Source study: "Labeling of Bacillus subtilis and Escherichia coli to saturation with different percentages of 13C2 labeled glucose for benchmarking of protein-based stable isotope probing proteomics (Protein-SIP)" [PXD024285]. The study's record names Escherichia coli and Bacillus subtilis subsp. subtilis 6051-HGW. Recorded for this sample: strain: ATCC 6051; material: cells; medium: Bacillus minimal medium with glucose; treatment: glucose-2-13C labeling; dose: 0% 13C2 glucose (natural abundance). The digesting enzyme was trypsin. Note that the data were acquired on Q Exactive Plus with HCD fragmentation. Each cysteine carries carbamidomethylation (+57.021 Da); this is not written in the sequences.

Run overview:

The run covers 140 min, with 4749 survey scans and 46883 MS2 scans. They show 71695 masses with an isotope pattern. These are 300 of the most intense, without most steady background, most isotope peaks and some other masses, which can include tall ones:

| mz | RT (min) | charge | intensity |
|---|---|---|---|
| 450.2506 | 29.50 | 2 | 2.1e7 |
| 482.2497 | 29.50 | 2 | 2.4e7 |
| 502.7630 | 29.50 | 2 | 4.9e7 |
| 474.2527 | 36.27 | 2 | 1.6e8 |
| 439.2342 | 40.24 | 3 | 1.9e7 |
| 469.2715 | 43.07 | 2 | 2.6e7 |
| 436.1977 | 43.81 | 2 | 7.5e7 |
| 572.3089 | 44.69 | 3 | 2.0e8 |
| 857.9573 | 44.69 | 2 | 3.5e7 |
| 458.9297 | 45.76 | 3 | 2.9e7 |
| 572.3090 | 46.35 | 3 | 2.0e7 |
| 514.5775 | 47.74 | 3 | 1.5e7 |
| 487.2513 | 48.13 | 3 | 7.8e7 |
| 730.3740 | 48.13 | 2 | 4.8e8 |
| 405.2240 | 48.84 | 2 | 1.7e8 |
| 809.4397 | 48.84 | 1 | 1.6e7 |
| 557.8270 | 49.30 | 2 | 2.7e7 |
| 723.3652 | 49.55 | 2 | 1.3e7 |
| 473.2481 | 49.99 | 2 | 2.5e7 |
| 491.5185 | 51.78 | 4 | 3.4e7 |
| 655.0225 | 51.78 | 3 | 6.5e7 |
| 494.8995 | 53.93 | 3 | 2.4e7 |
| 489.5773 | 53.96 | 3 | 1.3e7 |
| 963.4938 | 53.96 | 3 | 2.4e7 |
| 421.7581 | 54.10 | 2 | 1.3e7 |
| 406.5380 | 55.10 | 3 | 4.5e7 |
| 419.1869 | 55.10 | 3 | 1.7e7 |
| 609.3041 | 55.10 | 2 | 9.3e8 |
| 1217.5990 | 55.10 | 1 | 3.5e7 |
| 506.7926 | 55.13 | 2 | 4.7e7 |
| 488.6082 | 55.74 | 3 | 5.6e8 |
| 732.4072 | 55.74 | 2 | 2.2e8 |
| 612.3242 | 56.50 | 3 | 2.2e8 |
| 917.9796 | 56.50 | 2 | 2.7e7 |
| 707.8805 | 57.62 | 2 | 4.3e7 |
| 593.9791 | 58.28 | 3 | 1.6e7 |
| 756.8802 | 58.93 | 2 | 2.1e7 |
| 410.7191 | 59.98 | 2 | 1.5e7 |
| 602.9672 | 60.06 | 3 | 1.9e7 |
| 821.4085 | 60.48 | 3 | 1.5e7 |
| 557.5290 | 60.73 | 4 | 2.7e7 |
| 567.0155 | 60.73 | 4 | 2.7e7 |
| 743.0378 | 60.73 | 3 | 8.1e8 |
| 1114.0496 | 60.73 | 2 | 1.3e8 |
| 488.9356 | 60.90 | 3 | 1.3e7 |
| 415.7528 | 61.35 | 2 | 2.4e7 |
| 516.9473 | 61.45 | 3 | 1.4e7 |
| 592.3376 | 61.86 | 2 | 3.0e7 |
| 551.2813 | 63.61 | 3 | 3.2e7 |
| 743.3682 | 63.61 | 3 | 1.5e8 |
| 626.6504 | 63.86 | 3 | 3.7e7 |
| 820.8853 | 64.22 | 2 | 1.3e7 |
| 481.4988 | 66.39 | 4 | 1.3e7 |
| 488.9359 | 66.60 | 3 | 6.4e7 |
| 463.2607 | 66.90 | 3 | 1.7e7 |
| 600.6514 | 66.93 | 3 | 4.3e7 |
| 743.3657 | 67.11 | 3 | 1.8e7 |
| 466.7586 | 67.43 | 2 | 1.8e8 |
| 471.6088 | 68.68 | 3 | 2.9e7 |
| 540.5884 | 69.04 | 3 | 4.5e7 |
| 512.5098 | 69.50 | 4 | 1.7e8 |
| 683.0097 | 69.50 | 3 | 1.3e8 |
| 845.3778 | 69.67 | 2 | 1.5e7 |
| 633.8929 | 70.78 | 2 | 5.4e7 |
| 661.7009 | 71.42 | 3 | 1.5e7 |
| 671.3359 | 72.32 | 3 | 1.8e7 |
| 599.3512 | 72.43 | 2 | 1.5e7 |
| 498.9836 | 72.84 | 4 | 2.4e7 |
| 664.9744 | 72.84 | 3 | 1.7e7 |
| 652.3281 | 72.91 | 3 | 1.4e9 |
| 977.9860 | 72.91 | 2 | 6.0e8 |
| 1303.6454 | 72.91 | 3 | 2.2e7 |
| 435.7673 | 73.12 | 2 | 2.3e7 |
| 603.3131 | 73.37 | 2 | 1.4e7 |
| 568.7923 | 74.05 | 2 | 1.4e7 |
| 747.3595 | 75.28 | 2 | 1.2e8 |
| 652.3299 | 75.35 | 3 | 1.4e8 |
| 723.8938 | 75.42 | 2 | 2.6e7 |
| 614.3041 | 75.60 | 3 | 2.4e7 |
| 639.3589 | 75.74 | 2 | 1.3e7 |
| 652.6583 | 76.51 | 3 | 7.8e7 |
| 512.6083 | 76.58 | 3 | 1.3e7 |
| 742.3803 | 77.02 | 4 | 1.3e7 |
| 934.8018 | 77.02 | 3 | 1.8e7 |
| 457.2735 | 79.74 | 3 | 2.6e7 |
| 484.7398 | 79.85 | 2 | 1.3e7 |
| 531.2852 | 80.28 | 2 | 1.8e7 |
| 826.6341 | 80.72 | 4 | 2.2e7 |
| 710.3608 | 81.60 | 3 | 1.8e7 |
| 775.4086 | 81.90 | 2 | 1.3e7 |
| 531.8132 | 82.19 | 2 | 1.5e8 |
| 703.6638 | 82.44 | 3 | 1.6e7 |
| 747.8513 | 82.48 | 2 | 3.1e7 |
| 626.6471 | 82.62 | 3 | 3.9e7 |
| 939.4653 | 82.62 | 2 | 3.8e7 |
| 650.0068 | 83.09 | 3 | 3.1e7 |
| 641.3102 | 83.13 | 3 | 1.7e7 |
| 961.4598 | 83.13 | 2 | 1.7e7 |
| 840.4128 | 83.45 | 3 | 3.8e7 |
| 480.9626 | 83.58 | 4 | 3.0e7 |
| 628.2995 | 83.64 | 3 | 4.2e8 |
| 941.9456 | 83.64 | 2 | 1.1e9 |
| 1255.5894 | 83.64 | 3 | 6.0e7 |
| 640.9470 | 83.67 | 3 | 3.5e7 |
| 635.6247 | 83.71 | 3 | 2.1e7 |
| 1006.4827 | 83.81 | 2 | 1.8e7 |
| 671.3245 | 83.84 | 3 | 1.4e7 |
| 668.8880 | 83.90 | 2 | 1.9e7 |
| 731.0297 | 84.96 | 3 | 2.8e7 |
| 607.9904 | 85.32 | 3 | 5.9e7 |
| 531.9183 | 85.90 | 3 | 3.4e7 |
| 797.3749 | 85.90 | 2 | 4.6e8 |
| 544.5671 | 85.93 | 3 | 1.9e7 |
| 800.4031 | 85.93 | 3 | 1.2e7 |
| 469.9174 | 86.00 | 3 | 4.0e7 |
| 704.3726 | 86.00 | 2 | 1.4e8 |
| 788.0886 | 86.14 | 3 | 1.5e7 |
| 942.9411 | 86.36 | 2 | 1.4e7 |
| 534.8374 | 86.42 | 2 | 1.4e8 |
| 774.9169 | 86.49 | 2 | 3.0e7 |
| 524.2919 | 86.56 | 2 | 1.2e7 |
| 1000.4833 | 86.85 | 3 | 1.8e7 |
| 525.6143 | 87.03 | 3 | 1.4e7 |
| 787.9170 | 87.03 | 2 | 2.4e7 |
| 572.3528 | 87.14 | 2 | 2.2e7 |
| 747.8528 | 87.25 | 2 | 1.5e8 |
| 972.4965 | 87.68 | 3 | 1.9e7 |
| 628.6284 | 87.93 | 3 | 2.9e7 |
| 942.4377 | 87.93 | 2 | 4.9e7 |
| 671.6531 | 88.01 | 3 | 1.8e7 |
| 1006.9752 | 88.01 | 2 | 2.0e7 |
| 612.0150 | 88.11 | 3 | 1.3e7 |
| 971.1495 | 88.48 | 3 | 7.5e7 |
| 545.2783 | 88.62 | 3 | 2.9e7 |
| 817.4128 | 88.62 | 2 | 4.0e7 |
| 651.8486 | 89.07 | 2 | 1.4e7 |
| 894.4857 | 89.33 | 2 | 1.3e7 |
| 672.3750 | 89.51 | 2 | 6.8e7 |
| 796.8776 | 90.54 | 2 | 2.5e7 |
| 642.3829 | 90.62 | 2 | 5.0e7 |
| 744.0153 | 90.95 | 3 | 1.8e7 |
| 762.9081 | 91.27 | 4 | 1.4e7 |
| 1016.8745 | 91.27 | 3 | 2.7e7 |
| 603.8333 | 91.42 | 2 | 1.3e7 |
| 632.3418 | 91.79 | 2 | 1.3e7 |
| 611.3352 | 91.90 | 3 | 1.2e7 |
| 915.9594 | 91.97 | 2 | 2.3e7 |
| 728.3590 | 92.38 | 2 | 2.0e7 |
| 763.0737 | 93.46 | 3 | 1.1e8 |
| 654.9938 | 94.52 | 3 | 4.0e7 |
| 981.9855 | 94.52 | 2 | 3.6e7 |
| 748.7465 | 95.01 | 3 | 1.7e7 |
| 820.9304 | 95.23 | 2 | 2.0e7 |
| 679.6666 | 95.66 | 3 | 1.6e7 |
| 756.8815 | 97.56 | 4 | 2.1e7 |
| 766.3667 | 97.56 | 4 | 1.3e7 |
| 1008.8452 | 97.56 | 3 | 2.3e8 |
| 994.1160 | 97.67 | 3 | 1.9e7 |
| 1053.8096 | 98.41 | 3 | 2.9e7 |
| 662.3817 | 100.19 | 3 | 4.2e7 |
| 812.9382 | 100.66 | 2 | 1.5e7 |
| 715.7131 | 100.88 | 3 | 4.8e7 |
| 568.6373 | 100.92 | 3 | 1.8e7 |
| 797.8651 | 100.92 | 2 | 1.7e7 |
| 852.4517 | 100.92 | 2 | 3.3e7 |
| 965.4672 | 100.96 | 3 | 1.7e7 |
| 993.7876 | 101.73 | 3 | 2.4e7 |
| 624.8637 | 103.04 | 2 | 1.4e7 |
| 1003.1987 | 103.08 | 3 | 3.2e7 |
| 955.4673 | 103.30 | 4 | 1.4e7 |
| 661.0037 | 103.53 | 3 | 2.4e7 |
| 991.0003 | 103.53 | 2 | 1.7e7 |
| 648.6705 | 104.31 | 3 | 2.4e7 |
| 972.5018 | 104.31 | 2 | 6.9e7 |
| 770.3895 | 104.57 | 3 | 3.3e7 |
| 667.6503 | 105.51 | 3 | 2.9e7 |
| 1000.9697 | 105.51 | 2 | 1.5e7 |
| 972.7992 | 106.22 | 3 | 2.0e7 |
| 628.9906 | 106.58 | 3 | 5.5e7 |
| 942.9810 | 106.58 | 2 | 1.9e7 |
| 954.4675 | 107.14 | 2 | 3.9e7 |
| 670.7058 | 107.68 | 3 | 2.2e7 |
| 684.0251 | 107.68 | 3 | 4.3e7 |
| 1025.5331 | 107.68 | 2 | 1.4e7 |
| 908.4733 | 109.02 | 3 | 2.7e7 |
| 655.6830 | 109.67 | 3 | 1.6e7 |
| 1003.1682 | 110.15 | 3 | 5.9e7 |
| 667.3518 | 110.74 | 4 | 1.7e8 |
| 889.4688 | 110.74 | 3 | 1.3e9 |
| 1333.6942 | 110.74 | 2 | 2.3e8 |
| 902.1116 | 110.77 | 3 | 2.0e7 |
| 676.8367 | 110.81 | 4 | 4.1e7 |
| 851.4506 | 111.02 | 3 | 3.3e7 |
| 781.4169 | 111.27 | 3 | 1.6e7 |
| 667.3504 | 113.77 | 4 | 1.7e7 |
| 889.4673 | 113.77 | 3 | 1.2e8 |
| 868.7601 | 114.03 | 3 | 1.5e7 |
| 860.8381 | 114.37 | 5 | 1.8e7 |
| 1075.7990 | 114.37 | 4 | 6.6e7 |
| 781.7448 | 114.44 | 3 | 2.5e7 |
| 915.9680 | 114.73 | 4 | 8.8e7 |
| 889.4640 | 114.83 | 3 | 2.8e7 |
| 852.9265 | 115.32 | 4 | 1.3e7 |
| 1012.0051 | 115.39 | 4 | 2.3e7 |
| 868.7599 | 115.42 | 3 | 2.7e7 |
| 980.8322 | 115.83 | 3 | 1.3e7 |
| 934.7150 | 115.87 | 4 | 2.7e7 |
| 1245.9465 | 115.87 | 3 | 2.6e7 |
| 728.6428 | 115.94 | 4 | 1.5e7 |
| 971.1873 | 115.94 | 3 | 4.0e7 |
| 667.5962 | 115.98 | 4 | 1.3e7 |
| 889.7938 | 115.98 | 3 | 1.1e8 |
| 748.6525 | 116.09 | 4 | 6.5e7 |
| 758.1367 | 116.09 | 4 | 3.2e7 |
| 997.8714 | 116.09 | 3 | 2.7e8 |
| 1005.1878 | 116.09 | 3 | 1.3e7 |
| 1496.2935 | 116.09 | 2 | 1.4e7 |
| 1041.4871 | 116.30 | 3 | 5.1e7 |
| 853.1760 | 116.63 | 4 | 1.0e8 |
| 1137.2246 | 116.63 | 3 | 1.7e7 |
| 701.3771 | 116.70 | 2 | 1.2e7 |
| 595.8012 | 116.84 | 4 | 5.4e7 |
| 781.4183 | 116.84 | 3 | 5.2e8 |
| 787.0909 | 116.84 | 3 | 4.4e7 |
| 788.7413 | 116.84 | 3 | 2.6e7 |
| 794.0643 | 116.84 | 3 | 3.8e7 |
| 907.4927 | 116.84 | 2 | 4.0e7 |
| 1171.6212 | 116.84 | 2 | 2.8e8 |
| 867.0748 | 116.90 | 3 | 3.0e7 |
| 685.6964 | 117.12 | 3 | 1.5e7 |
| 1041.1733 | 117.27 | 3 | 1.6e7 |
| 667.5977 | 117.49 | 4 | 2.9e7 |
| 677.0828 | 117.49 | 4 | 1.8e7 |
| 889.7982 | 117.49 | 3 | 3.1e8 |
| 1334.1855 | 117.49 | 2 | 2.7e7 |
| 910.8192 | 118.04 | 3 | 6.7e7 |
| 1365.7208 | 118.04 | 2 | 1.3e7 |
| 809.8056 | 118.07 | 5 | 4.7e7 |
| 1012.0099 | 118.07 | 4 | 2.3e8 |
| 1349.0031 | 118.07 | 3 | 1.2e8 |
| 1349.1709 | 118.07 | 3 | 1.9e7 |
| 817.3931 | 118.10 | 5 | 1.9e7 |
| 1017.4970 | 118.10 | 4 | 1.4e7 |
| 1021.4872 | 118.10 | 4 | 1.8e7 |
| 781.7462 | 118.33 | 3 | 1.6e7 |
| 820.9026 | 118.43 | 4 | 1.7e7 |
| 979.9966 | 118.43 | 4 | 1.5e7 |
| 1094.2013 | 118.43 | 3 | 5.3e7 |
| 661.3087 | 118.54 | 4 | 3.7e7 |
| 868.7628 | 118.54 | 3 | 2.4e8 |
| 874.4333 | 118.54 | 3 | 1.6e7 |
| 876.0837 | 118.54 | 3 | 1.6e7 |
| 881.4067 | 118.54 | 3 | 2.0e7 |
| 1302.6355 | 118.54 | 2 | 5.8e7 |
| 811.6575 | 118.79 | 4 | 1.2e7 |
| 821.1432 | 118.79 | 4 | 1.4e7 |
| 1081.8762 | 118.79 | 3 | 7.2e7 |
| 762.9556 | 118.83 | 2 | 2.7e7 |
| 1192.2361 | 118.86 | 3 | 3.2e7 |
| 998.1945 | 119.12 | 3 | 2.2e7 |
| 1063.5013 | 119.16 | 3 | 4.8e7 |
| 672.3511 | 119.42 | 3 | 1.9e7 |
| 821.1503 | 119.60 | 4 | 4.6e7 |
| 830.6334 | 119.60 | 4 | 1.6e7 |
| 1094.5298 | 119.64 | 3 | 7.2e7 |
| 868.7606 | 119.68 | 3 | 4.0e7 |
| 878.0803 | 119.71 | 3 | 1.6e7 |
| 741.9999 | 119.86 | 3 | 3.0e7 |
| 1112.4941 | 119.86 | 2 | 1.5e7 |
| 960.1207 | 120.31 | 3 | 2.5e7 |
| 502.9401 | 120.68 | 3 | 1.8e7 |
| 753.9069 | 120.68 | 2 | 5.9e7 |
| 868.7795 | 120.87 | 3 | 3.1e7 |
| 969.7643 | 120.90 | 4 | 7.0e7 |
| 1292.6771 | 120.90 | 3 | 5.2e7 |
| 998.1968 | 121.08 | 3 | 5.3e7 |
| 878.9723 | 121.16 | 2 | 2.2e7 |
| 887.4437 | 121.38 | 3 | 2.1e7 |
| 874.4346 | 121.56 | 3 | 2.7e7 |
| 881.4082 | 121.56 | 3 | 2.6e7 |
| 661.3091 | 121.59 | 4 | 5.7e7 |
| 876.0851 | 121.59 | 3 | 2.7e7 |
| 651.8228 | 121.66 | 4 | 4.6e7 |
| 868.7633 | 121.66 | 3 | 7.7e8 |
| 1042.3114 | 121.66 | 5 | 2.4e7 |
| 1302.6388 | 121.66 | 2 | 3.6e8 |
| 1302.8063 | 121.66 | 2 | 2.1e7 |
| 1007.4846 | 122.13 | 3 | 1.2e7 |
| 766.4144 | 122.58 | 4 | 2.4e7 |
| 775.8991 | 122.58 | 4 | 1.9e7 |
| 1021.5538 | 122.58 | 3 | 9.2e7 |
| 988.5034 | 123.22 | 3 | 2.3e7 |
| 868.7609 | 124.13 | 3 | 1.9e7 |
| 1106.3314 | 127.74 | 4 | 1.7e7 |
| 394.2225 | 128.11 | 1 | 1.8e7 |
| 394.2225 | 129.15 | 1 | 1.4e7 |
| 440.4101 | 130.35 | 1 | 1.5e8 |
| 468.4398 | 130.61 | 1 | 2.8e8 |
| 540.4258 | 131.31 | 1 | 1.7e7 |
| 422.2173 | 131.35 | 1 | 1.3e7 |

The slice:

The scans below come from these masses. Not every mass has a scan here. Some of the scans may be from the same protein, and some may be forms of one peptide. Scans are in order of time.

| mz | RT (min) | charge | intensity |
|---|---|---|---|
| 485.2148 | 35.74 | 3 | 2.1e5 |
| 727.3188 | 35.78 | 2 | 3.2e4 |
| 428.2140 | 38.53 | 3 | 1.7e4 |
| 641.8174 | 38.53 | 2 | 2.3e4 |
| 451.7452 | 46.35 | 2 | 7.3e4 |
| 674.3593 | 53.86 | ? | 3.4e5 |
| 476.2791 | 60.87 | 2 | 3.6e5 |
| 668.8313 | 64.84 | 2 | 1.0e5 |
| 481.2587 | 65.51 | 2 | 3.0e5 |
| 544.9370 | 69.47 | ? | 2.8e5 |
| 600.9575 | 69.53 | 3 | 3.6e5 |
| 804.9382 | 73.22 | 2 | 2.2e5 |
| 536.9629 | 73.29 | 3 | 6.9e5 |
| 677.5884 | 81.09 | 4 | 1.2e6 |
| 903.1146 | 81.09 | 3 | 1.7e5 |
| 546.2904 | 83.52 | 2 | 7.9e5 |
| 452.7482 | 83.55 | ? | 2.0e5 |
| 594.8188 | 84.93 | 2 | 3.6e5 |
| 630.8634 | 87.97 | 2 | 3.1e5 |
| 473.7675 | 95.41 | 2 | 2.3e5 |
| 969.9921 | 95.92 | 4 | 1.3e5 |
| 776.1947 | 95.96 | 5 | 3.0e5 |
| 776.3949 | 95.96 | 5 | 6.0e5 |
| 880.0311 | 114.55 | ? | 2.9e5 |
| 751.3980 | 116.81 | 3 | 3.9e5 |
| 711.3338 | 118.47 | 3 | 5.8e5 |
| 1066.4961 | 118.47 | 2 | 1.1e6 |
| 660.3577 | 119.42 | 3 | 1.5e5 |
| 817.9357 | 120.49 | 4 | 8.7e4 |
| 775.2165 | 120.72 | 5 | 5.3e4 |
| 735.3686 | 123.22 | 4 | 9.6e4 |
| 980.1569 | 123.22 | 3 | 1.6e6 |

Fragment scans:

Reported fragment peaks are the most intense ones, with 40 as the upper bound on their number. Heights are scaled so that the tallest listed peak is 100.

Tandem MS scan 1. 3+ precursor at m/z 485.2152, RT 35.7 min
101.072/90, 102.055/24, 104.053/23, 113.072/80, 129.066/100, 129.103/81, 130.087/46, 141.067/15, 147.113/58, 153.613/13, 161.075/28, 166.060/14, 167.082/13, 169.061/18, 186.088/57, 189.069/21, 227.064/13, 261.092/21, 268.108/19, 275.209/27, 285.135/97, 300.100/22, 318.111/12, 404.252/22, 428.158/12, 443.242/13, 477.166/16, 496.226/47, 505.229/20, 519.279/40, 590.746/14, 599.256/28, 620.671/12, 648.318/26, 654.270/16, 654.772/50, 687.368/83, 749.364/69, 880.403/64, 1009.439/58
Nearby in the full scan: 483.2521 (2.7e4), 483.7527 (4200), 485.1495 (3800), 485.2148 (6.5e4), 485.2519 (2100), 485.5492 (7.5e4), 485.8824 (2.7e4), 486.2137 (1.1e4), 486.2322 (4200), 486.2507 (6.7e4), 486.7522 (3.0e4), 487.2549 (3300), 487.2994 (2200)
Fragment ions: 147.113 -> y1 +K | 275.209 -> y2 +K | 404.252 -> y3 +E | 519.279 -> y4 +D | 648.318 -> y5 +E | 749.364 -> y6 +T | 880.403 -> y7 +M | 1009.439 -> y8 +E | 505.229 -> y8^2+ | 599.256 -> y10^2+ +GM | 129.066 -> b2 +AG | 654.270 -> b12^2+ | 129.103 -> y1-H2O | 130.087 -> y1-NH3 | 496.226 -> y8-H2O^2+ | 590.746 -> y10-NH3^2+ | 654.772 -> y11-NH3^2+ | 428.158 -> b5-NH3 | 101.072 -> a2 | 161.075 -> internal GM-CO | 186.088 -> internal GQ | 189.069 -> internal GM | 261.092 -> internal ME | 300.100 -> internal GME-H2O | 318.111 -> internal GME | 477.166 -> internal MTED | 102.055 -> imm. E | 104.053 -> imm. M
Match: AGQGMEMTEDEKK
Confidence in the match: confident, 99%

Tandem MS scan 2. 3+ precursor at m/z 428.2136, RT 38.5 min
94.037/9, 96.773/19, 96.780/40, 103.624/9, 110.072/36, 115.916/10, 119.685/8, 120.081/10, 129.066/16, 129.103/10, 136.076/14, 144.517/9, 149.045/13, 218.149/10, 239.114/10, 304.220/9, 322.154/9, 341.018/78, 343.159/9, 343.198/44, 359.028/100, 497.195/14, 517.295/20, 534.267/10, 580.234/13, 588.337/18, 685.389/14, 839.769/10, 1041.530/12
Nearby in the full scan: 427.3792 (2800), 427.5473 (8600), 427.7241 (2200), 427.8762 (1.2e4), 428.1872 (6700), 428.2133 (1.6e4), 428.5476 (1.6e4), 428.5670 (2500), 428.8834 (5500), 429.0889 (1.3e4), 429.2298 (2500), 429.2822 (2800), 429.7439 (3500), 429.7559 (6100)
Fragment ions: 218.149 -> y2 +AK | 517.295 -> y5 +GEL | 588.337 -> y6 +A | 685.389 -> y7 +P | 343.198 -> y7^2+ | 239.114 -> b2 +HT | 497.195 -> b4 +EE | 129.103 -> y1-H2O | 580.234 -> b5-H2O | 110.072 -> imm. H
Match: HTEETPAGELAK
Confidence in the match: confident, 99%

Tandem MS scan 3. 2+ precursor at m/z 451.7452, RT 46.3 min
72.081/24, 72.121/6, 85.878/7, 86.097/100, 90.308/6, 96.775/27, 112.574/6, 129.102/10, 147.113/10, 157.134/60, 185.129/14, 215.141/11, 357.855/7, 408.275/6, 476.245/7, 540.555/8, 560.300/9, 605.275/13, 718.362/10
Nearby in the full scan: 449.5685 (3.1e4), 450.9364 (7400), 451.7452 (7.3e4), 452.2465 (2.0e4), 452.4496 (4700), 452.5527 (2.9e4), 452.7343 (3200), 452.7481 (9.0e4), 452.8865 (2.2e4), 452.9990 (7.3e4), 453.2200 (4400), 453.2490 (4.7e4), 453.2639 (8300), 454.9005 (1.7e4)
Fragment ions: 147.113 -> y1 +K | 605.275 -> y5 | 718.362 -> y6 +I | 185.129 -> b2 +AL | 129.102 -> y1-H2O | 157.134 -> a2 | 86.097 -> imm. L/I
Match: ALIEEAEK
Confidence in the match: fairly confident, 90%

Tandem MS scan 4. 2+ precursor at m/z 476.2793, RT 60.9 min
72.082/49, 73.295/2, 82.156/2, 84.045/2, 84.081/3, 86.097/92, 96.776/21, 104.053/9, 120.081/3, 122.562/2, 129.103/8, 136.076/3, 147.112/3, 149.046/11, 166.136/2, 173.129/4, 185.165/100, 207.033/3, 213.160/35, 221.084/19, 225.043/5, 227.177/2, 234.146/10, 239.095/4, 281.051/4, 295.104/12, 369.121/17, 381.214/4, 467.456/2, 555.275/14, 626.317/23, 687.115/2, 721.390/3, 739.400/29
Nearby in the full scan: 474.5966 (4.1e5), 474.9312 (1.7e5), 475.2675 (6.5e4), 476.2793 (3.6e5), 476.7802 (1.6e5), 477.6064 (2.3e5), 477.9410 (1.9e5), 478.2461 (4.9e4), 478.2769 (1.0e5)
Fragment ions: 147.112 -> y1 +K | 234.146 -> y2 +S | 381.214 -> y3 +F | 555.275 -> y5 +SS | 626.317 -> y6 +A | 739.400 -> y7 +L | 213.160 -> b2 +VI | 129.103 -> y1-H2O | 721.390 -> y7-H2O | 185.165 -> a2 | 227.177 -> internal IL | 72.082 -> imm. V | 84.081 -> imm. K-NH3 | 86.097 -> imm. L/I | 120.081 -> imm. F
Match: VILASSFSK
Confidence in the match: confident, 99%

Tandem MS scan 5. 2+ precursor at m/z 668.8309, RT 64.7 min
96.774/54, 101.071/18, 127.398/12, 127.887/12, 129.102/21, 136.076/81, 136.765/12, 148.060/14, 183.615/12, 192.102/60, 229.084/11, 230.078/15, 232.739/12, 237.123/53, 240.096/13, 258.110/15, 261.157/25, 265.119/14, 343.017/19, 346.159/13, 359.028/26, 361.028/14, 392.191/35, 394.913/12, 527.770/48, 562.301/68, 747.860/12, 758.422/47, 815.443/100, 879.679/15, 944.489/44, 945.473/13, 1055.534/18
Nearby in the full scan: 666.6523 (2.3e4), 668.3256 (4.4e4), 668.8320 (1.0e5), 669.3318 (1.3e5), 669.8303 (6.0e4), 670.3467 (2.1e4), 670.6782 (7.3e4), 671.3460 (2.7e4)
Fragment ions: 261.157 -> y3 +GGK | 392.191 -> y4 +M | 562.301 -> y6 +GL | 758.422 -> y8 +PV | 815.443 -> y9 +G | 944.489 -> y10 +E | 265.119 -> b2 +YT | 945.473 -> b9 | 129.102 -> y1-H2O | 527.770 -> y11-H2O^2+ | 237.123 -> a2 | 240.096 -> internal QE-H2O | 258.110 -> internal QE | 101.071 -> imm. Q | 136.076 -> imm. Y
Match: YTQEGPVGLMGGK
Confidence in the match: confident, 99%

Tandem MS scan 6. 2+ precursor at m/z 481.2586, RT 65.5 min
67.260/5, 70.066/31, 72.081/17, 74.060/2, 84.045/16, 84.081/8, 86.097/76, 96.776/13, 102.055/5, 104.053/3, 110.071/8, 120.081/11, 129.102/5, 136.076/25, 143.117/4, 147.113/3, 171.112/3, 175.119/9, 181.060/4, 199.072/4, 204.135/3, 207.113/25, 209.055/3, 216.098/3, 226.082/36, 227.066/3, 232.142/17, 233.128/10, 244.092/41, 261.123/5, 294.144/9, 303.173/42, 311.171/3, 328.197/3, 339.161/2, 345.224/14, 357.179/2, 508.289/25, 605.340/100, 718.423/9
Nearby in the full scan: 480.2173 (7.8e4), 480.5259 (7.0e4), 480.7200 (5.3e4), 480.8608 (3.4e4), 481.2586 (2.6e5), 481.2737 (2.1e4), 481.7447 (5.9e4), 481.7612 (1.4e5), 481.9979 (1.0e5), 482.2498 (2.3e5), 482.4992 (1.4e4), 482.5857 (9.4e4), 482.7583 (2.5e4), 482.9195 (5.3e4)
Fragment ions: 175.119 -> y1 +R | 232.142 -> y2 +G | 345.224 -> y3 +L | 508.289 -> y4 +Y | 605.340 -> y5 +P | 303.173 -> y5^2+ | 718.423 -> y6 +L | 244.092 -> b2 +EN | 357.179 -> b3 +L | 328.197 -> y3-NH3 | 226.082 -> b2-H2O | 227.066 -> b2-NH3 | 102.055 -> a1 | 216.098 -> a2 | 143.117 -> internal LG-CO | 171.112 -> internal LG | 233.128 -> internal PY-CO | 261.123 -> internal PY | 70.066 -> imm. P | 84.045 -> imm. E-H2O | 86.097 -> imm. L/I | 136.076 -> imm. Y
Match: ENLPYLGR
Confidence in the match: confident, 99%

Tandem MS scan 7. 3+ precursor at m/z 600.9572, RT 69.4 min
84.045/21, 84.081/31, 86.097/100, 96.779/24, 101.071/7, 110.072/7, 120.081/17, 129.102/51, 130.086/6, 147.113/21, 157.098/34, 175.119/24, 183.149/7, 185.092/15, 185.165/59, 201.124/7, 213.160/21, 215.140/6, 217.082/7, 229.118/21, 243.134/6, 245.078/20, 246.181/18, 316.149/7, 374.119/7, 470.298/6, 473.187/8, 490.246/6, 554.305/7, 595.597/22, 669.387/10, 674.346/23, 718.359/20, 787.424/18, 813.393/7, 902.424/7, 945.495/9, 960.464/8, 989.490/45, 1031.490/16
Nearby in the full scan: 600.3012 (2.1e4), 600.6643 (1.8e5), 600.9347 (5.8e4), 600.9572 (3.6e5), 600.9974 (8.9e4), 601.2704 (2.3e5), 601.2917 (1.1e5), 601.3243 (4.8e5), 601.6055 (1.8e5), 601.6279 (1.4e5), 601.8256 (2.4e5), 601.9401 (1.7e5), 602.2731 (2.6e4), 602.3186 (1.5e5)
Fragment ions: 147.113 -> y1 +K | 554.305 -> y5 | 813.393 -> y7 +CV | 960.464 -> y8 +F | 1031.490 -> y9 +A | 185.092 -> b2 +SP | 129.102 -> y1-H2O | 130.086 -> y1-NH3 | 157.098 -> a2 | 374.119 -> internal EDE | 473.187 -> internal EDEV | 84.045 -> imm. E-H2O | 84.081 -> imm. K-NH3 | 86.097 -> imm. L/I | 101.071 -> imm. Q | 110.072 -> imm. H | 120.081 -> imm. F
Match: SPIEDEVAFCVHAAQK
Confidence in the match: fairly confident, 90%
Looks chimeric with: KVEIAQVNTVDIEDVK, 3+, precursor 600.67. Ions: 246.181 -> y2 | 470.298 -> b4 | 490.246 -> y4 | 669.387 -> b6 | 718.359 -> y6

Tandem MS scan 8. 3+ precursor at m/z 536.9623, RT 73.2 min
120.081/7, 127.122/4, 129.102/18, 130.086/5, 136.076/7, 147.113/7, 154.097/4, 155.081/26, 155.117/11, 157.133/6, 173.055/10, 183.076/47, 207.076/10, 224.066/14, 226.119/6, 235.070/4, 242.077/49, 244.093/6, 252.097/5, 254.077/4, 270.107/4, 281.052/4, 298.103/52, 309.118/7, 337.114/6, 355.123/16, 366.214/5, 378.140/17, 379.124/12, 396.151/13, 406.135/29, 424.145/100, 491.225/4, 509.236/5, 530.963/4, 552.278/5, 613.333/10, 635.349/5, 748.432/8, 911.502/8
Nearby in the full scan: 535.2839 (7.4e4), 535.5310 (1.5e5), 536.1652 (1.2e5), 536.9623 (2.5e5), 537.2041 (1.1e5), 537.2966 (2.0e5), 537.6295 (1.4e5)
Fragment ions: 147.113 -> y1 +K | 635.349 -> y5 | 748.432 -> y6 +L | 911.502 -> y7 +Y | 613.333 -> y10^2+ +ADK | 129.102 -> y1-H2O | 130.086 -> y1-NH3 | 183.076 -> b2-NH3 | 366.214 -> b4-H2O | 552.278 -> b6-H2O | 530.963 -> precursor-H2O^3+ | 120.081 -> imm. F | 136.076 -> imm. Y
Match: QAAIADKYLNQFVK
Confidence in the match: fairly confident, 90%

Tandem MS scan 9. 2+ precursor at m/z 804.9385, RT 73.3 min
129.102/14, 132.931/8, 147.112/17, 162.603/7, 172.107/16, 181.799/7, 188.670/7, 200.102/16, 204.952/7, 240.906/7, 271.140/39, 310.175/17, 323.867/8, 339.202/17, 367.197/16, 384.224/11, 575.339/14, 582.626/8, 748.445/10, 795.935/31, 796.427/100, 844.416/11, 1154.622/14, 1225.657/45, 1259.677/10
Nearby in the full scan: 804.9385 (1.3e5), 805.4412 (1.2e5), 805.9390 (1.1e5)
Fragment ions: 147.112 -> y1 +K | 748.445 -> y6 | 1154.622 -> y9 +DKY | 1225.657 -> y10 +A | 200.102 -> b2 +QA | 271.140 -> b3 +A | 384.224 -> b4 +I | 129.102 -> y1-H2O | 367.197 -> b4-NH3 | 844.416 -> b8-NH3 | 172.107 -> a2 | 795.935 -> precursor-H2O^2+ | 796.427 -> precursor-NH3^2+
Match: QAAIADKYLNQFVK
Confidence in the match: fairly confident, 90%

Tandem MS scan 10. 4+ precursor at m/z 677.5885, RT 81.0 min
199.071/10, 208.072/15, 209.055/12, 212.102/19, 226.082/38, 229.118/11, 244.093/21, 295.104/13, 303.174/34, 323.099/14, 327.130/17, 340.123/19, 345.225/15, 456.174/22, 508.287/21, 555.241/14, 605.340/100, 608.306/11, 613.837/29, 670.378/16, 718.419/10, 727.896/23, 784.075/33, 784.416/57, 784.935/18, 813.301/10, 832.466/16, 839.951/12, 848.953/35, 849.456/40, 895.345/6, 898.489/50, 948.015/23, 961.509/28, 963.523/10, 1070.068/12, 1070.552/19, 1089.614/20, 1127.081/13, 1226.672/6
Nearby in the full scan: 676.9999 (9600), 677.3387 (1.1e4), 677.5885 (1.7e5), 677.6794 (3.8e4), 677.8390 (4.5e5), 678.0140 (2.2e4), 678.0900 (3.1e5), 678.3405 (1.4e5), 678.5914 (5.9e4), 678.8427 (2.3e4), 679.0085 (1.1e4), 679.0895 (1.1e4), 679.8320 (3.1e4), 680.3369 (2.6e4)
Against scan 6, the neutral mass is about 1745.82 Da heavier. The peaks in common include scan 6's b2, y3, y4, y5, y5^2+ and y6.
Fragment ions: 345.225 -> y3 +LGR | 508.287 -> y4 +Y | 605.340 -> y5 +P | 303.174 -> y5^2+ | 718.419 -> y6 +L | 832.466 -> y7 +N | 961.509 -> y8 +E | 1089.614 -> y9 +K | 1226.672 -> y10 +H | 613.837 -> y10^2+ | 670.378 -> y11^2+ +L | 727.896 -> y12^2+ +D | 848.953 -> y14^2+ +EL | 898.489 -> y15^2+ +V | 948.015 -> y16^2+ +V | 1070.068 -> y18^2+ +DE | 1127.081 -> y19^2+ +N | 784.075 -> y20^3+ +P | 244.093 -> b2 +EN | 813.301 -> b7 | 839.951 -> y14-H2O^2+ | 226.082 -> b2-H2O | 340.123 -> b3-H2O | 895.345 -> b8-NH3 | 212.102 -> internal NP | 229.118 -> internal EV | 327.130 -> internal PND | 456.174 -> internal PNDE | 555.241 -> internal PNDEV | 784.416 -> y20^3+ 13C | 849.456 -> y14^2+ 13C
Match: ENNPNDEVVELDLHKENLPYLGR
Confidence in the match: confident, 99%

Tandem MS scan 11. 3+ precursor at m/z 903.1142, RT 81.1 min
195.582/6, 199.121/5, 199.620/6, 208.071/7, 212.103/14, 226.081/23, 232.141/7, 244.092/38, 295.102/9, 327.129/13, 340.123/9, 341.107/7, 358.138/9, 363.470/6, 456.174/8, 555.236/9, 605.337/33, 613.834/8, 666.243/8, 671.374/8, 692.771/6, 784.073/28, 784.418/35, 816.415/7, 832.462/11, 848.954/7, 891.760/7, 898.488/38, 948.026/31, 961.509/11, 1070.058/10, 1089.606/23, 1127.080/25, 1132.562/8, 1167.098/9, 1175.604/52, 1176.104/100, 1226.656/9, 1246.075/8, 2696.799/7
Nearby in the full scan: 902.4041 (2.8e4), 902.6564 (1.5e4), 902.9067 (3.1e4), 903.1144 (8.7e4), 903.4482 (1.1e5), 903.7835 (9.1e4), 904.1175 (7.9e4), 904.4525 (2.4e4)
Same neutral mass as scan 10, in a different charge state and at about the same time. Recurring here: scan 10's y10, y10^2+, y14^2+, y15^2+, y16^2+, y18^2+, y19^2+ and y20^3+.
Fragment ions: 232.141 -> y2 +GR | 605.337 -> y5 +PYL | 832.462 -> y7 +NL | 961.509 -> y8 +E | 1089.606 -> y9 +K | 1226.656 -> y10 +H | 613.834 -> y10^2+ | 848.954 -> y14^2+ | 898.488 -> y15^2+ +V | 948.026 -> y16^2+ +V | 1070.058 -> y18^2+ +DE | 1127.080 -> y19^2+ +N | 1175.604 -> y20^2+ +P | 784.073 -> y20^3+ | 244.092 -> b2 +EN | 358.138 -> b3 +N | 1167.098 -> y20-NH3^2+ | 226.081 -> b2-H2O | 340.123 -> b3-H2O | 341.107 -> b3-NH3 | 666.243 -> b6-H2O | 212.103 -> internal NP | 327.129 -> internal PND | 456.174 -> internal PNDE | 555.236 -> internal PNDEV | 1176.104 -> y20^2+ 13C
Match: ENNPNDEVVELDLHKENLPYLGR
Confidence in the match: confident, 99%

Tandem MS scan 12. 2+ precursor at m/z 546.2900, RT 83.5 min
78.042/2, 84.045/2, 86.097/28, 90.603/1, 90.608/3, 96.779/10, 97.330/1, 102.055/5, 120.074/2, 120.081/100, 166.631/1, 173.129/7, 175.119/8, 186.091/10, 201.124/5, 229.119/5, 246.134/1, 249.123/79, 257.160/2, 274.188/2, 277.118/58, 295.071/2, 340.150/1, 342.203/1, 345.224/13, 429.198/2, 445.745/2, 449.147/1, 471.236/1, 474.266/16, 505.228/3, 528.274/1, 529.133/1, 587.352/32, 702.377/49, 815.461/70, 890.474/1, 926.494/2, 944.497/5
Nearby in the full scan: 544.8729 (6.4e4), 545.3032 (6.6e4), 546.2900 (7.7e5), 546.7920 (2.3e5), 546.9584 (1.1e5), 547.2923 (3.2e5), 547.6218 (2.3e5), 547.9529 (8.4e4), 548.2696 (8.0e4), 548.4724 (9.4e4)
Fragment ions: 175.119 -> y1 +R | 274.188 -> y2 +V | 345.224 -> y3 +A | 474.266 -> y4 +E | 587.352 -> y5 +I | 702.377 -> y6 +D | 815.461 -> y7 +I | 944.497 -> y8 +E | 277.118 -> b2 +FE | 505.228 -> b4 +ID | 257.160 -> y2-NH3 | 926.494 -> y8-H2O | 249.123 -> a2 | 201.124 -> internal ID-CO | 229.119 -> internal ID | 342.203 -> internal IDI | 429.198 -> internal DIEA | 84.045 -> imm. E-H2O | 86.097 -> imm. L/I | 102.055 -> imm. E | 120.081 -> imm. F
Match: FEIDIEAVR
Confidence in the match: confident, 99%

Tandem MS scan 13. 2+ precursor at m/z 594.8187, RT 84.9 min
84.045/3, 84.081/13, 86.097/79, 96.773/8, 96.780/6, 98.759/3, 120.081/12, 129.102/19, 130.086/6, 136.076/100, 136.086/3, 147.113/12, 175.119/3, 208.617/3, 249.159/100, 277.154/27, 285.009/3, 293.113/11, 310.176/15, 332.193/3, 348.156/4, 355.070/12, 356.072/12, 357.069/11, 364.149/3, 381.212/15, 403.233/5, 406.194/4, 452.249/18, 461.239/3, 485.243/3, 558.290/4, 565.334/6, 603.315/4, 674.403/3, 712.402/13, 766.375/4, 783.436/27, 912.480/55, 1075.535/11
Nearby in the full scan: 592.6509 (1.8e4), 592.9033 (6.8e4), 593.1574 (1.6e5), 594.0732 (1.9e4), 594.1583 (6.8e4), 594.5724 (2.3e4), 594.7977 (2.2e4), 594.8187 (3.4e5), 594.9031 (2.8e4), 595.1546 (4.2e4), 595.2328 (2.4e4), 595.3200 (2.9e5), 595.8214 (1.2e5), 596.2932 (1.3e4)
Fragment ions: 147.113 -> y1 +K | 310.176 -> y2 +Y | 381.212 -> y3 +A | 452.249 -> y4 +A | 565.334 -> y5 +L | 712.402 -> y6 +F | 783.436 -> y7 +A | 912.480 -> y8 +E | 1075.535 -> y9 +Y | 277.154 -> b2 +LY | 406.194 -> b3 +E | 129.102 -> y1-H2O | 130.086 -> y1-NH3 | 249.159 -> a2 | 293.113 -> internal YE | 348.156 -> internal EAF | 364.149 -> internal YEA | 403.233 -> internal AFLA | 461.239 -> internal EAFL | 84.045 -> imm. E-H2O | 84.081 -> imm. K-NH3 | 86.097 -> imm. L/I | 120.081 -> imm. F | 136.076 -> imm. Y
Match: LYEAFLAAYK
Confidence in the match: confident, 99%

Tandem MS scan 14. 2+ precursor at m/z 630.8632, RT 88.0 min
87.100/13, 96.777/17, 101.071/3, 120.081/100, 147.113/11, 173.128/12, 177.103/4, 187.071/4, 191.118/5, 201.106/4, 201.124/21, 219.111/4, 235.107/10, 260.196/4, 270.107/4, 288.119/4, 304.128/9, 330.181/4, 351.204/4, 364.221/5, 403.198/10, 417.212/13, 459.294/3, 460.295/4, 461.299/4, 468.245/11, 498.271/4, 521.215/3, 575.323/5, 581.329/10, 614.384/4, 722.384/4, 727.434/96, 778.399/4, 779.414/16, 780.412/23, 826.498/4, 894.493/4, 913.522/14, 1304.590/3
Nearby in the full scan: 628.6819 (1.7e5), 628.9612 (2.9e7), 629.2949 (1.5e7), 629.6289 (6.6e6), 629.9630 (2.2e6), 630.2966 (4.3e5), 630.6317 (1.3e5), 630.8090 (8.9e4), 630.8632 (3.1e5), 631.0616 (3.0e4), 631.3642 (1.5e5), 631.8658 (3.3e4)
Fragment ions: 147.113 -> y1 +K | 260.196 -> y2 +I | 727.434 -> y6 | 364.221 -> y6^2+ | 826.498 -> y7 +V | 201.124 -> b2 +LS | 330.181 -> b3-H2O | 417.212 -> b4-H2O | 173.128 -> a2 | 235.107 -> internal SF | 468.245 -> internal PIEQ | 581.329 -> internal PIEQI | 101.071 -> imm. Q | 120.081 -> imm. F
Match: LSFSVPIEQIK
Confidence in the match: confident, 99%

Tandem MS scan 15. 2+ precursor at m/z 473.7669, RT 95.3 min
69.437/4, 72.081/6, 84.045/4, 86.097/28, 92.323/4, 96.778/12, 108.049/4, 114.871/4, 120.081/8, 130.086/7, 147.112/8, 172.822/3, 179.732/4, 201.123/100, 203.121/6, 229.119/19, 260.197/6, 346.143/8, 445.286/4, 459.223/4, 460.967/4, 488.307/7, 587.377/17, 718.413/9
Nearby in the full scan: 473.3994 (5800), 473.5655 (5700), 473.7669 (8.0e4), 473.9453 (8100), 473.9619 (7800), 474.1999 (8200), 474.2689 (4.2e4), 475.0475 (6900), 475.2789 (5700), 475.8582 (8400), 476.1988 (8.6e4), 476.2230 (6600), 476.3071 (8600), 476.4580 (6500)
Fragment ions: 147.112 -> y1 +K | 260.197 -> y2 +L | 488.307 -> y4 +DI | 587.377 -> y5 +V | 718.413 -> y6 +M | 229.119 -> b2 +DL | 459.223 -> b4 +MV | 130.086 -> y1-NH3 | 201.123 -> a2 | 346.143 -> internal MVD | 72.081 -> imm. V | 86.097 -> imm. L/I
Match: DLMVDILK
Confidence in the match: confident, 99%

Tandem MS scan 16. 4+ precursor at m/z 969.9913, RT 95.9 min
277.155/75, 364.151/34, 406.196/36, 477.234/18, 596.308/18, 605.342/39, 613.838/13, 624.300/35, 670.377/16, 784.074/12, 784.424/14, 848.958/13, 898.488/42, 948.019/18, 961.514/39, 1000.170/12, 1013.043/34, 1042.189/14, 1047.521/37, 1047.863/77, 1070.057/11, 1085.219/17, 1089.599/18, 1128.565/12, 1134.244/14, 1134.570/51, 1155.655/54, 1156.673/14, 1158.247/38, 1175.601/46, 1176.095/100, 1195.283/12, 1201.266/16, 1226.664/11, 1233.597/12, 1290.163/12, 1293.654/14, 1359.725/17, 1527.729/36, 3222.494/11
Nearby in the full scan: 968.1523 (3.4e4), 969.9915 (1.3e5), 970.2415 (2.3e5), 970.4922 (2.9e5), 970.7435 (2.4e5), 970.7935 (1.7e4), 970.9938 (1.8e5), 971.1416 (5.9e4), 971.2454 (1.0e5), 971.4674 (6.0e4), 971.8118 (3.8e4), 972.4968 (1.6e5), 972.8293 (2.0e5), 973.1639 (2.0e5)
Against scan 10, this peptide measures about 1169.61 Da heavier. Recurring here: that scan's y10, y10^2+, y11^2+, y14^2+, y15^2+, y16^2+, y18^2+ and y20^3+.
Fragment ions: 605.342 -> y5 | 961.514 -> y8 +ENL | 1089.599 -> y9 +K | 1226.664 -> y10 +H | 613.838 -> y10^2+ | 670.377 -> y11^2+ +L | 784.424 -> y13^2+ +LD | 848.958 -> y14^2+ +E | 898.488 -> y15^2+ +V | 948.019 -> y16^2+ +V | 1070.057 -> y18^2+ +DE | 1175.601 -> y20^2+ +PN | 784.074 -> y20^3+ | 1000.170 -> y25^3+ | 1047.521 -> y27^3+ +AA | 1085.219 -> y28^3+ +L | 1134.244 -> y29^3+ +F | 277.155 -> b2 +LY | 406.196 -> b3 +E | 477.234 -> b4 +A | 624.300 -> b5 +F | 1527.729 -> b13 | 596.308 -> a5 | 364.151 -> internal YEA | 1047.863 -> y27^3+ 13C | 1134.570 -> y29^3+ 13C | 1176.095 -> y20^2+ 13C
Match: LYEAFLAAYKENNPNDEVVELDLHKENLPYLGR
Confidence in the match: confident, 99%

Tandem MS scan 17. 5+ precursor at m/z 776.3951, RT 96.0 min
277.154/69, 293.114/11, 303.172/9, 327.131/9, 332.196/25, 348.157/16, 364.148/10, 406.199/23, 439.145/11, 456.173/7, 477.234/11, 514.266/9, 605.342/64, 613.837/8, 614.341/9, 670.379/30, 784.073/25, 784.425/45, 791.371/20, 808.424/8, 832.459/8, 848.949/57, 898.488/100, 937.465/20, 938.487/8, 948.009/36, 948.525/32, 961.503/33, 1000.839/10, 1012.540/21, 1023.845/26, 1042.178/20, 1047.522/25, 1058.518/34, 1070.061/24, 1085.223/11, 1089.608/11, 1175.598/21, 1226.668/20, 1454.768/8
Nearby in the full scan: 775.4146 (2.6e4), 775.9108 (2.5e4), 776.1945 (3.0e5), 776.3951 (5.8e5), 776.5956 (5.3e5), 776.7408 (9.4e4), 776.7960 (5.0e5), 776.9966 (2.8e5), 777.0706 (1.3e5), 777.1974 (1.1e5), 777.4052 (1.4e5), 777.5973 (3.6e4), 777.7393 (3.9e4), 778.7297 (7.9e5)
Fragment ions: 605.342 -> y5 | 303.172 -> y5^2+ | 832.459 -> y7 +NL | 961.503 -> y8 +E | 1089.608 -> y9 +K | 1226.668 -> y10 +H | 613.837 -> y10^2+ | 670.379 -> y11^2+ +L | 1454.768 -> y12 +D | 784.425 -> y13^2+ +L | 848.949 -> y14^2+ +E | 898.488 -> y15^2+ +V | 948.009 -> y16^2+ +V | 1012.540 -> y17^2+ +E | 1070.061 -> y18^2+ +D | 1175.598 -> y20^2+ +PN | 784.073 -> y20^3+ | 1023.845 -> y26^3+ | 1047.522 -> y27^3+ +A | 1085.223 -> y28^3+ +L | 277.154 -> b2 +LY | 406.199 -> b3 +E | 477.234 -> b4 +A | 808.424 -> b7 +FLA | 293.114 -> internal YE | 327.131 -> internal PND | 332.196 -> internal AFL | 348.157 -> internal EAF | 364.148 -> internal YEA | 456.173 -> internal PNDE | 614.341 -> y10^2+ 13C
Match: LYEAFLAAYKENNPNDEVVELDLHKENLPYLGR selected as M+1
Confidence in the match: fairly confident, 95%

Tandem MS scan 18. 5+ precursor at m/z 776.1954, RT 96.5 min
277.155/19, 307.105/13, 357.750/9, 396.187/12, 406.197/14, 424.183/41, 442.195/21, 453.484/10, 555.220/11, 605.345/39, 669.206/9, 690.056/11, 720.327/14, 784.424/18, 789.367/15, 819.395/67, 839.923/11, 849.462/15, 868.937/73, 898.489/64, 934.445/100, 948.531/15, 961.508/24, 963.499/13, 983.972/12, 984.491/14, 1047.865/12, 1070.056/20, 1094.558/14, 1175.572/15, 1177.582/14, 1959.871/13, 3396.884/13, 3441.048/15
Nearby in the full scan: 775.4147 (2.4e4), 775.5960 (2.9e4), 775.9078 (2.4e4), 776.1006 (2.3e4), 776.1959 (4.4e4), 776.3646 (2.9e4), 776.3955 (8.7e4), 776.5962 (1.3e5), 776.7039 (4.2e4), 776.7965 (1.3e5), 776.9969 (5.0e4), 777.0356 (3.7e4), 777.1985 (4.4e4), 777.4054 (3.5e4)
Same neutral mass as scan 16, in a different charge state. Shared peaks include scan 16's b2, b3, y5, y8, y13^2+, y15^2+ and y18^2+.
Fragment ions: 605.345 -> y5 | 961.508 -> y8 +ENL | 784.424 -> y13^2+ | 898.489 -> y15^2+ +VE | 1070.056 -> y18^2+ +DEV | 277.155 -> b2 +LY | 406.197 -> b3 +E
Match: LYEAFLAAYKENNPNDEVVELDLHKENLPYLGR
Confidence in the match: tentative, 60%

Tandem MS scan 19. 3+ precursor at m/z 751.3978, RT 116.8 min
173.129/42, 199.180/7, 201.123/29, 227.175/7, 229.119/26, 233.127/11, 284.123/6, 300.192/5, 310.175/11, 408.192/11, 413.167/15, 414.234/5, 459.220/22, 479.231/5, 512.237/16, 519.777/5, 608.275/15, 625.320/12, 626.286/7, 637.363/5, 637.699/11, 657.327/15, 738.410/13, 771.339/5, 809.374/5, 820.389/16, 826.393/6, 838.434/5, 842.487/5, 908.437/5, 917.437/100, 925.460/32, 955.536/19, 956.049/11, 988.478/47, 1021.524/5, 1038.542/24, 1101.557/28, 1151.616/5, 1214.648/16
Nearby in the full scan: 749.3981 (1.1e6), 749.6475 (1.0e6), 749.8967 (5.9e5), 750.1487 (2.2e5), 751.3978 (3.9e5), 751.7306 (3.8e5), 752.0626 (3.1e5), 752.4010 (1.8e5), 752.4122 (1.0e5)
Fragment ions: 310.175 -> y2 +YK | 657.327 -> y5 +FAE | 820.389 -> y6 +Y | 917.437 -> y7 +P | 459.220 -> y7^2+ | 988.478 -> y8 +A | 1101.557 -> y9 +L | 1214.648 -> y10 +I | 201.123 -> b2 +SI | 300.192 -> b3 +V | 414.234 -> b4 +N | 826.393 -> b8 | 925.460 -> b9 +V | 1038.542 -> b10 +I | 1151.616 -> b11 +I | 809.374 -> b8-NH3 | 908.437 -> b9-NH3 | 1021.524 -> b10-NH3 | 173.129 -> a2 | 199.180 -> internal II-CO | 227.175 -> internal II | 229.119 -> internal EV | 284.123 -> internal PGE | 408.192 -> internal PYF | 413.167 -> internal PGEE | 479.231 -> internal APYF | 512.237 -> internal PGEEV | 608.275 -> internal PYFAE | 625.320 -> internal PGEEVI
Match: SIVNPGEEVIILAPYFAEYK
Confidence in the match: confident, 99%

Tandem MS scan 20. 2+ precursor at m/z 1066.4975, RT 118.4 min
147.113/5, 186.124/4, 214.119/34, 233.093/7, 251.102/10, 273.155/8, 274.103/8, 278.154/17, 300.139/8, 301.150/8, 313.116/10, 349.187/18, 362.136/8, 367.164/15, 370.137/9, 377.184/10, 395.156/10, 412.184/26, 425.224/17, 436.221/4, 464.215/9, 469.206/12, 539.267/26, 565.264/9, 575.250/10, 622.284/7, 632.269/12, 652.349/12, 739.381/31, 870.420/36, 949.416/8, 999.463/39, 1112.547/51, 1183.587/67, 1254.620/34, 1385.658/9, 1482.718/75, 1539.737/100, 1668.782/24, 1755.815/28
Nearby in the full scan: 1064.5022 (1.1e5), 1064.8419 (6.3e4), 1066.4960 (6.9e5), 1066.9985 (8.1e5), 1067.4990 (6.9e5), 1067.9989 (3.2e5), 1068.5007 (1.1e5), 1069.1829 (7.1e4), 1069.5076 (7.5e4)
Fragment ions: 147.113 -> y1 +K | 278.154 -> y2 +M | 425.224 -> y3 +F | 539.267 -> y4 +N | 652.349 -> y5 +L | 739.381 -> y6 +S | 870.420 -> y7 +M | 999.463 -> y8 +E | 1112.547 -> y9 +L | 1183.587 -> y10 +A | 1254.620 -> y11 +A | 1385.658 -> y12 +M | 1482.718 -> y13 +P | 1539.737 -> y14 +G | 1668.782 -> y15 +E | 1755.815 -> y16 +S | 214.119 -> b3 +GGV | 377.184 -> b4 +Y | 464.215 -> b5 +S | 949.416 -> b10 | 575.250 -> b6-H2O | 632.269 -> b7-H2O | 186.124 -> a3 | 349.187 -> a4 | 436.221 -> a5 | 233.093 -> internal YS-H2O | 251.102 -> internal YS | 274.103 -> internal SEG | 300.139 -> internal PMA
Match: GGVYSEGPMAALEMSLNFMK
Confidence in the match: confident, 99%

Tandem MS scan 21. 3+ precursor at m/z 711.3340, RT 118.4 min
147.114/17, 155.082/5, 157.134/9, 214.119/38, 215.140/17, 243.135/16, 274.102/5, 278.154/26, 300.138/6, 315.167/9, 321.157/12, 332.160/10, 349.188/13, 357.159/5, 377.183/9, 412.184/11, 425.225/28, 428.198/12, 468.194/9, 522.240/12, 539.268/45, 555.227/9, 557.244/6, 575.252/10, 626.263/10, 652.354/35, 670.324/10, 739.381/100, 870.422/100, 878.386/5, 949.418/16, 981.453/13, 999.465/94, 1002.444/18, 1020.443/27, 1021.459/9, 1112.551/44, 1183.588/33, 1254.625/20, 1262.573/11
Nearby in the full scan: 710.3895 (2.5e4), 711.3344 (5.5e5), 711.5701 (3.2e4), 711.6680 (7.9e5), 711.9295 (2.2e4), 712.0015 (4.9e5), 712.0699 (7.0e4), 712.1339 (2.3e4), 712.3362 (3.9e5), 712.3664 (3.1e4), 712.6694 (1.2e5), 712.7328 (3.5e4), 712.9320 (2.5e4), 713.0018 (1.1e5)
Same neutral mass as scan 20, at another charge and at about the same time. Recurring here: that scan's y4, y5, y6, y7, y8, y9, y10 and y11.
Fragment ions: 147.114 -> y1 +K | 278.154 -> y2 +M | 425.225 -> y3 +F | 539.268 -> y4 +N | 652.354 -> y5 +L | 739.381 -> y6 +S | 870.422 -> y7 +M | 999.465 -> y8 +E | 1112.551 -> y9 +L | 1183.588 -> y10 +A | 1254.625 -> y11 +A | 214.119 -> b3 +GGV | 377.183 -> b4 +Y | 878.386 -> b9 | 949.418 -> b10 +A | 1020.443 -> b11 +A | 1262.573 -> b13 +LE | 522.240 -> y4-NH3 | 981.453 -> y8-H2O | 575.252 -> b6-H2O | 1002.444 -> b11-H2O | 349.188 -> a4 | 155.082 -> internal GP | 215.140 -> internal LE-CO | 243.135 -> internal LE | 274.102 -> internal SEG | 300.138 -> internal PMA | 315.167 -> internal SLN | 357.159 -> internal GPMA
Match: GGVYSEGPMAALEMSLNFMK
Confidence in the match: confident, 99%

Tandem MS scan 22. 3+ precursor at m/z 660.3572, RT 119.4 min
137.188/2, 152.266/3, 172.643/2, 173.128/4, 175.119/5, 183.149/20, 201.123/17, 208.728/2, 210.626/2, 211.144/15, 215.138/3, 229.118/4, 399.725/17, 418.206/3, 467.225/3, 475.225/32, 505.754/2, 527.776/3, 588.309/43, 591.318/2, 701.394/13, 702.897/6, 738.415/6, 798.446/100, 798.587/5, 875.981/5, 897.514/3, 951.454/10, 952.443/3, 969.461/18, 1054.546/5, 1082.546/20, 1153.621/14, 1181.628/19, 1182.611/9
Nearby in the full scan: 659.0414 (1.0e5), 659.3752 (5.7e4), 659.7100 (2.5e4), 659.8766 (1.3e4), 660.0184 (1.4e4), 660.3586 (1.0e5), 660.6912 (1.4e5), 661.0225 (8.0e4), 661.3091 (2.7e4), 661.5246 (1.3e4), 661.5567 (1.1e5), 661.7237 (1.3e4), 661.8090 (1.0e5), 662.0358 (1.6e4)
Fragment ions: -
Match: not identified

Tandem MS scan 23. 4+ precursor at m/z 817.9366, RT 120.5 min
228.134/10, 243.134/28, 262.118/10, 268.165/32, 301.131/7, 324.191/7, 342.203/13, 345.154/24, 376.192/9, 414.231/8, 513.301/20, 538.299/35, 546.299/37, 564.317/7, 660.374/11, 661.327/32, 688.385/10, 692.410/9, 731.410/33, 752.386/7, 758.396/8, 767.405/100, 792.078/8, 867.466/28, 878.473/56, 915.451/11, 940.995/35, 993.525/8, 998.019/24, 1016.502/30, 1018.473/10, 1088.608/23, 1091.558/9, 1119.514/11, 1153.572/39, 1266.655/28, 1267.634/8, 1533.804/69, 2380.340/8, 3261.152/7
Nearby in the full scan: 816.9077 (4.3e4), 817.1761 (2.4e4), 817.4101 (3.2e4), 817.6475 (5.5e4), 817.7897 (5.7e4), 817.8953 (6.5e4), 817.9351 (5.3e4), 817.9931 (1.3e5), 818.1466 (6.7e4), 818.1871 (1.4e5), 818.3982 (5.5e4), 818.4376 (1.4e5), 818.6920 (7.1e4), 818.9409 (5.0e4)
Fragment ions: 538.299 -> y4 | 752.386 -> y6 +VD | 915.451 -> y7 +Y | 1016.502 -> y8 +T | 1153.572 -> y9 +H | 1266.655 -> y10 +L | 1533.804 -> y13 +PAV | 767.405 -> y13^2+ | 867.466 -> y15^2+ +TV | 940.995 -> y16^2+ +F | 998.019 -> y17^2+ +N | 414.231 -> b4 | 513.301 -> b5 +V | 660.374 -> b6 +F | 731.410 -> b7 +A | 878.473 -> b8 +F | 1088.608 -> b10 +PL | 758.396 -> y13-H2O^2+ | 993.525 -> b18-NH3^2+ | 262.118 -> internal NF | 268.165 -> internal VPA | 301.131 -> internal WN
Match: ADKVVFAFPLWNFTVPAVLHTYVDYLSR
Confidence in the match: confident, 99%

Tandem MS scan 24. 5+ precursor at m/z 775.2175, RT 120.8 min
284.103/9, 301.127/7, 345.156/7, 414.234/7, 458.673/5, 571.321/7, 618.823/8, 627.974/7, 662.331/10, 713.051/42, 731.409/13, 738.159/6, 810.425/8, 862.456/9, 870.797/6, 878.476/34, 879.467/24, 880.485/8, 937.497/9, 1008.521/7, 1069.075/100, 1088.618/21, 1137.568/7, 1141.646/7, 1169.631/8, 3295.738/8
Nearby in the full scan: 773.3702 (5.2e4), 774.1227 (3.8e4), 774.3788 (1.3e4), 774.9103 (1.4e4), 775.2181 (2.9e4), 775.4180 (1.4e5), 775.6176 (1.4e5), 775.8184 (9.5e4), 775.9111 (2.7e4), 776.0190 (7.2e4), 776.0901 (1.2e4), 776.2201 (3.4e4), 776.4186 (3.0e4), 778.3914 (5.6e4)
Relative to scan 23, the neutral mass is about 603.33 Da heavier. Shared peaks include scan 23's b4, b7, b8 and b10. Moved by the same mass, divided by the ion's charge: scan 23's y4 to 1141.646 (y10 here), y13^2+ to 1069.075 (y19^2+ here).
Fragment ions: 1141.646 -> y10 | 571.321 -> y10^2+ | 810.425 -> y14^2+ | 1069.075 -> y19^2+ | 713.051 -> y19^3+ | 414.234 -> b4 | 731.409 -> b7 +VFA | 878.476 -> b8 +F | 1088.618 -> b10 +PL | 301.127 -> internal WN
Match: ADKVVFAFPLWNFTVPAVLHTYVDYLSRAGVTFK
Confidence in the match: tentative, 60%

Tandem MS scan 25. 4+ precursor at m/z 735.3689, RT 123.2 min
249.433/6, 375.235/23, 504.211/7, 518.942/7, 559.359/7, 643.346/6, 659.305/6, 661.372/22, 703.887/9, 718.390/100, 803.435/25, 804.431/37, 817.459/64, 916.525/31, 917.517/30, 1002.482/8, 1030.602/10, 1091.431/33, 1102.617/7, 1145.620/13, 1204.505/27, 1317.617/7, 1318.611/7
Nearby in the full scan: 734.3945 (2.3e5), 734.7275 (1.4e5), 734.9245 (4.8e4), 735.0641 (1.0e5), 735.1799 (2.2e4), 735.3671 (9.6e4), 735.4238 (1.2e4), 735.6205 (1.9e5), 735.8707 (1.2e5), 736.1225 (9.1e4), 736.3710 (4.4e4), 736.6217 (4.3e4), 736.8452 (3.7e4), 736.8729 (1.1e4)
Fragment ions: 661.372 -> y5 | 718.390 -> y6 +G | 817.459 -> y7 +V | 916.525 -> y8 +V | 1145.620 -> y11 +GAT | 1091.431 -> b9 | 1204.505 -> b10 +L | 1317.617 -> b11 +I | 1318.611 -> b11 13C
Match: LQDQFNDDDLILAEYGATVVGMEILR
Confidence in the match: fairly confident, 90%

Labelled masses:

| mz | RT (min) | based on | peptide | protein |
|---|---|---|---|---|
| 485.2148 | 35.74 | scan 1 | AGQGMEMTEDEKK | azoR1 |
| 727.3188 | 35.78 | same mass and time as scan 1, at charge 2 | AGQGMEMTEDEKK | azoR1 |
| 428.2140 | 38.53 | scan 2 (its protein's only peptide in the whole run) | HTEETPAGELAK | yueH (rests on one peptide) |
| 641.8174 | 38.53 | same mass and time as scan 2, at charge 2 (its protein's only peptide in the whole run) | HTEETPAGELAK | yueH (rests on one peptide) |
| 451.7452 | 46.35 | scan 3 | ALIEEAEK | yhdR |
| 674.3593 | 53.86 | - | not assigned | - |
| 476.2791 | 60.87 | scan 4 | VILASSFSK | yhdR |
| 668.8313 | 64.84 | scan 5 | YTQEGPVGLMGGK | azoR1 |
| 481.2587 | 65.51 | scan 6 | ENLPYLGR | azoR1 |
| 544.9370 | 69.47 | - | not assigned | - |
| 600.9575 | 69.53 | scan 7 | SPIEDEVAFCVHAAQK | yhdR |
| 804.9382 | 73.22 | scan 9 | QAAIADKYLNQFVK | azoR1 |
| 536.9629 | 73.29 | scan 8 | QAAIADKYLNQFVK | azoR1 |
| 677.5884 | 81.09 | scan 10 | ENNPNDEVVELDLHKENLPYLGR | azoR1 |
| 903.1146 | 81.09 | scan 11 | ENNPNDEVVELDLHKENLPYLGR | azoR1 |
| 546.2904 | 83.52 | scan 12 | FEIDIEAVR | yhdR |
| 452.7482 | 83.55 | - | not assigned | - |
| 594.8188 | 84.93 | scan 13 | LYEAFLAAYK | azoR1 |
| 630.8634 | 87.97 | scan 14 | LSFSVPIEQIK | yhdR |
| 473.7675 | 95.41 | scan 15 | DLMVDILK | yhdR |
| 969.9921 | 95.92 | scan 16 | LYEAFLAAYKENNPNDEVVELDLHKENLPYLGR | azoR1 |
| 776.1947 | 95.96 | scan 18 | LYEAFLAAYKENNPNDEVVELDLHKENLPYLGR (uncertain) | azoR1, if the peptide is right |
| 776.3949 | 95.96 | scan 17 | LYEAFLAAYKENNPNDEVVELDLHKENLPYLGR selected as M+1 | azoR1 |
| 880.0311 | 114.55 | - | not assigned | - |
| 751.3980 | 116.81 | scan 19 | SIVNPGEEVIILAPYFAEYK | yhdR |
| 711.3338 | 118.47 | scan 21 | GGVYSEGPMAALEMSLNFMK | azoR1 |
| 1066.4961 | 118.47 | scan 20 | GGVYSEGPMAALEMSLNFMK | azoR1 |
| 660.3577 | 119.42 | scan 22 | not assigned | - |
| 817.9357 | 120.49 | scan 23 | ADKVVFAFPLWNFTVPAVLHTYVDYLSR | azoR1 |
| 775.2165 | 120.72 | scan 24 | ADKVVFAFPLWNFTVPAVLHTYVDYLSRAGVTFK (uncertain) | azoR1, if the peptide is right |
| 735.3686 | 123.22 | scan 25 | LQDQFNDDDLILAEYGATVVGMEILR | codY |
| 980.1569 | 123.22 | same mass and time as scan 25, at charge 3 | LQDQFNDDDLILAEYGATVVGMEILR | codY |

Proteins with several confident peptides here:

- Scans 1, 5, 6, 8, 9, 10, 11, 13, 16, 17, 20, 21 and 23: 9 peptides of FMN-dependent NADH:quinone oxidoreductase 1 (azoR1, O35022). These scans cover residues 22-54, 63-117, 124-136 and 145-164 of its 208 residues. Scans 18 and 24 may belong here too.
- Scans 3, 4, 7, 12, 14, 15 and 19: 7 peptides of Putative aspartate aminotransferase YhdR (yhdR, O07587). These scans cover residues 58-65, 116-135, 154-162, 235-243, 309-316, 335-350 and 369-379 of its 393 residues.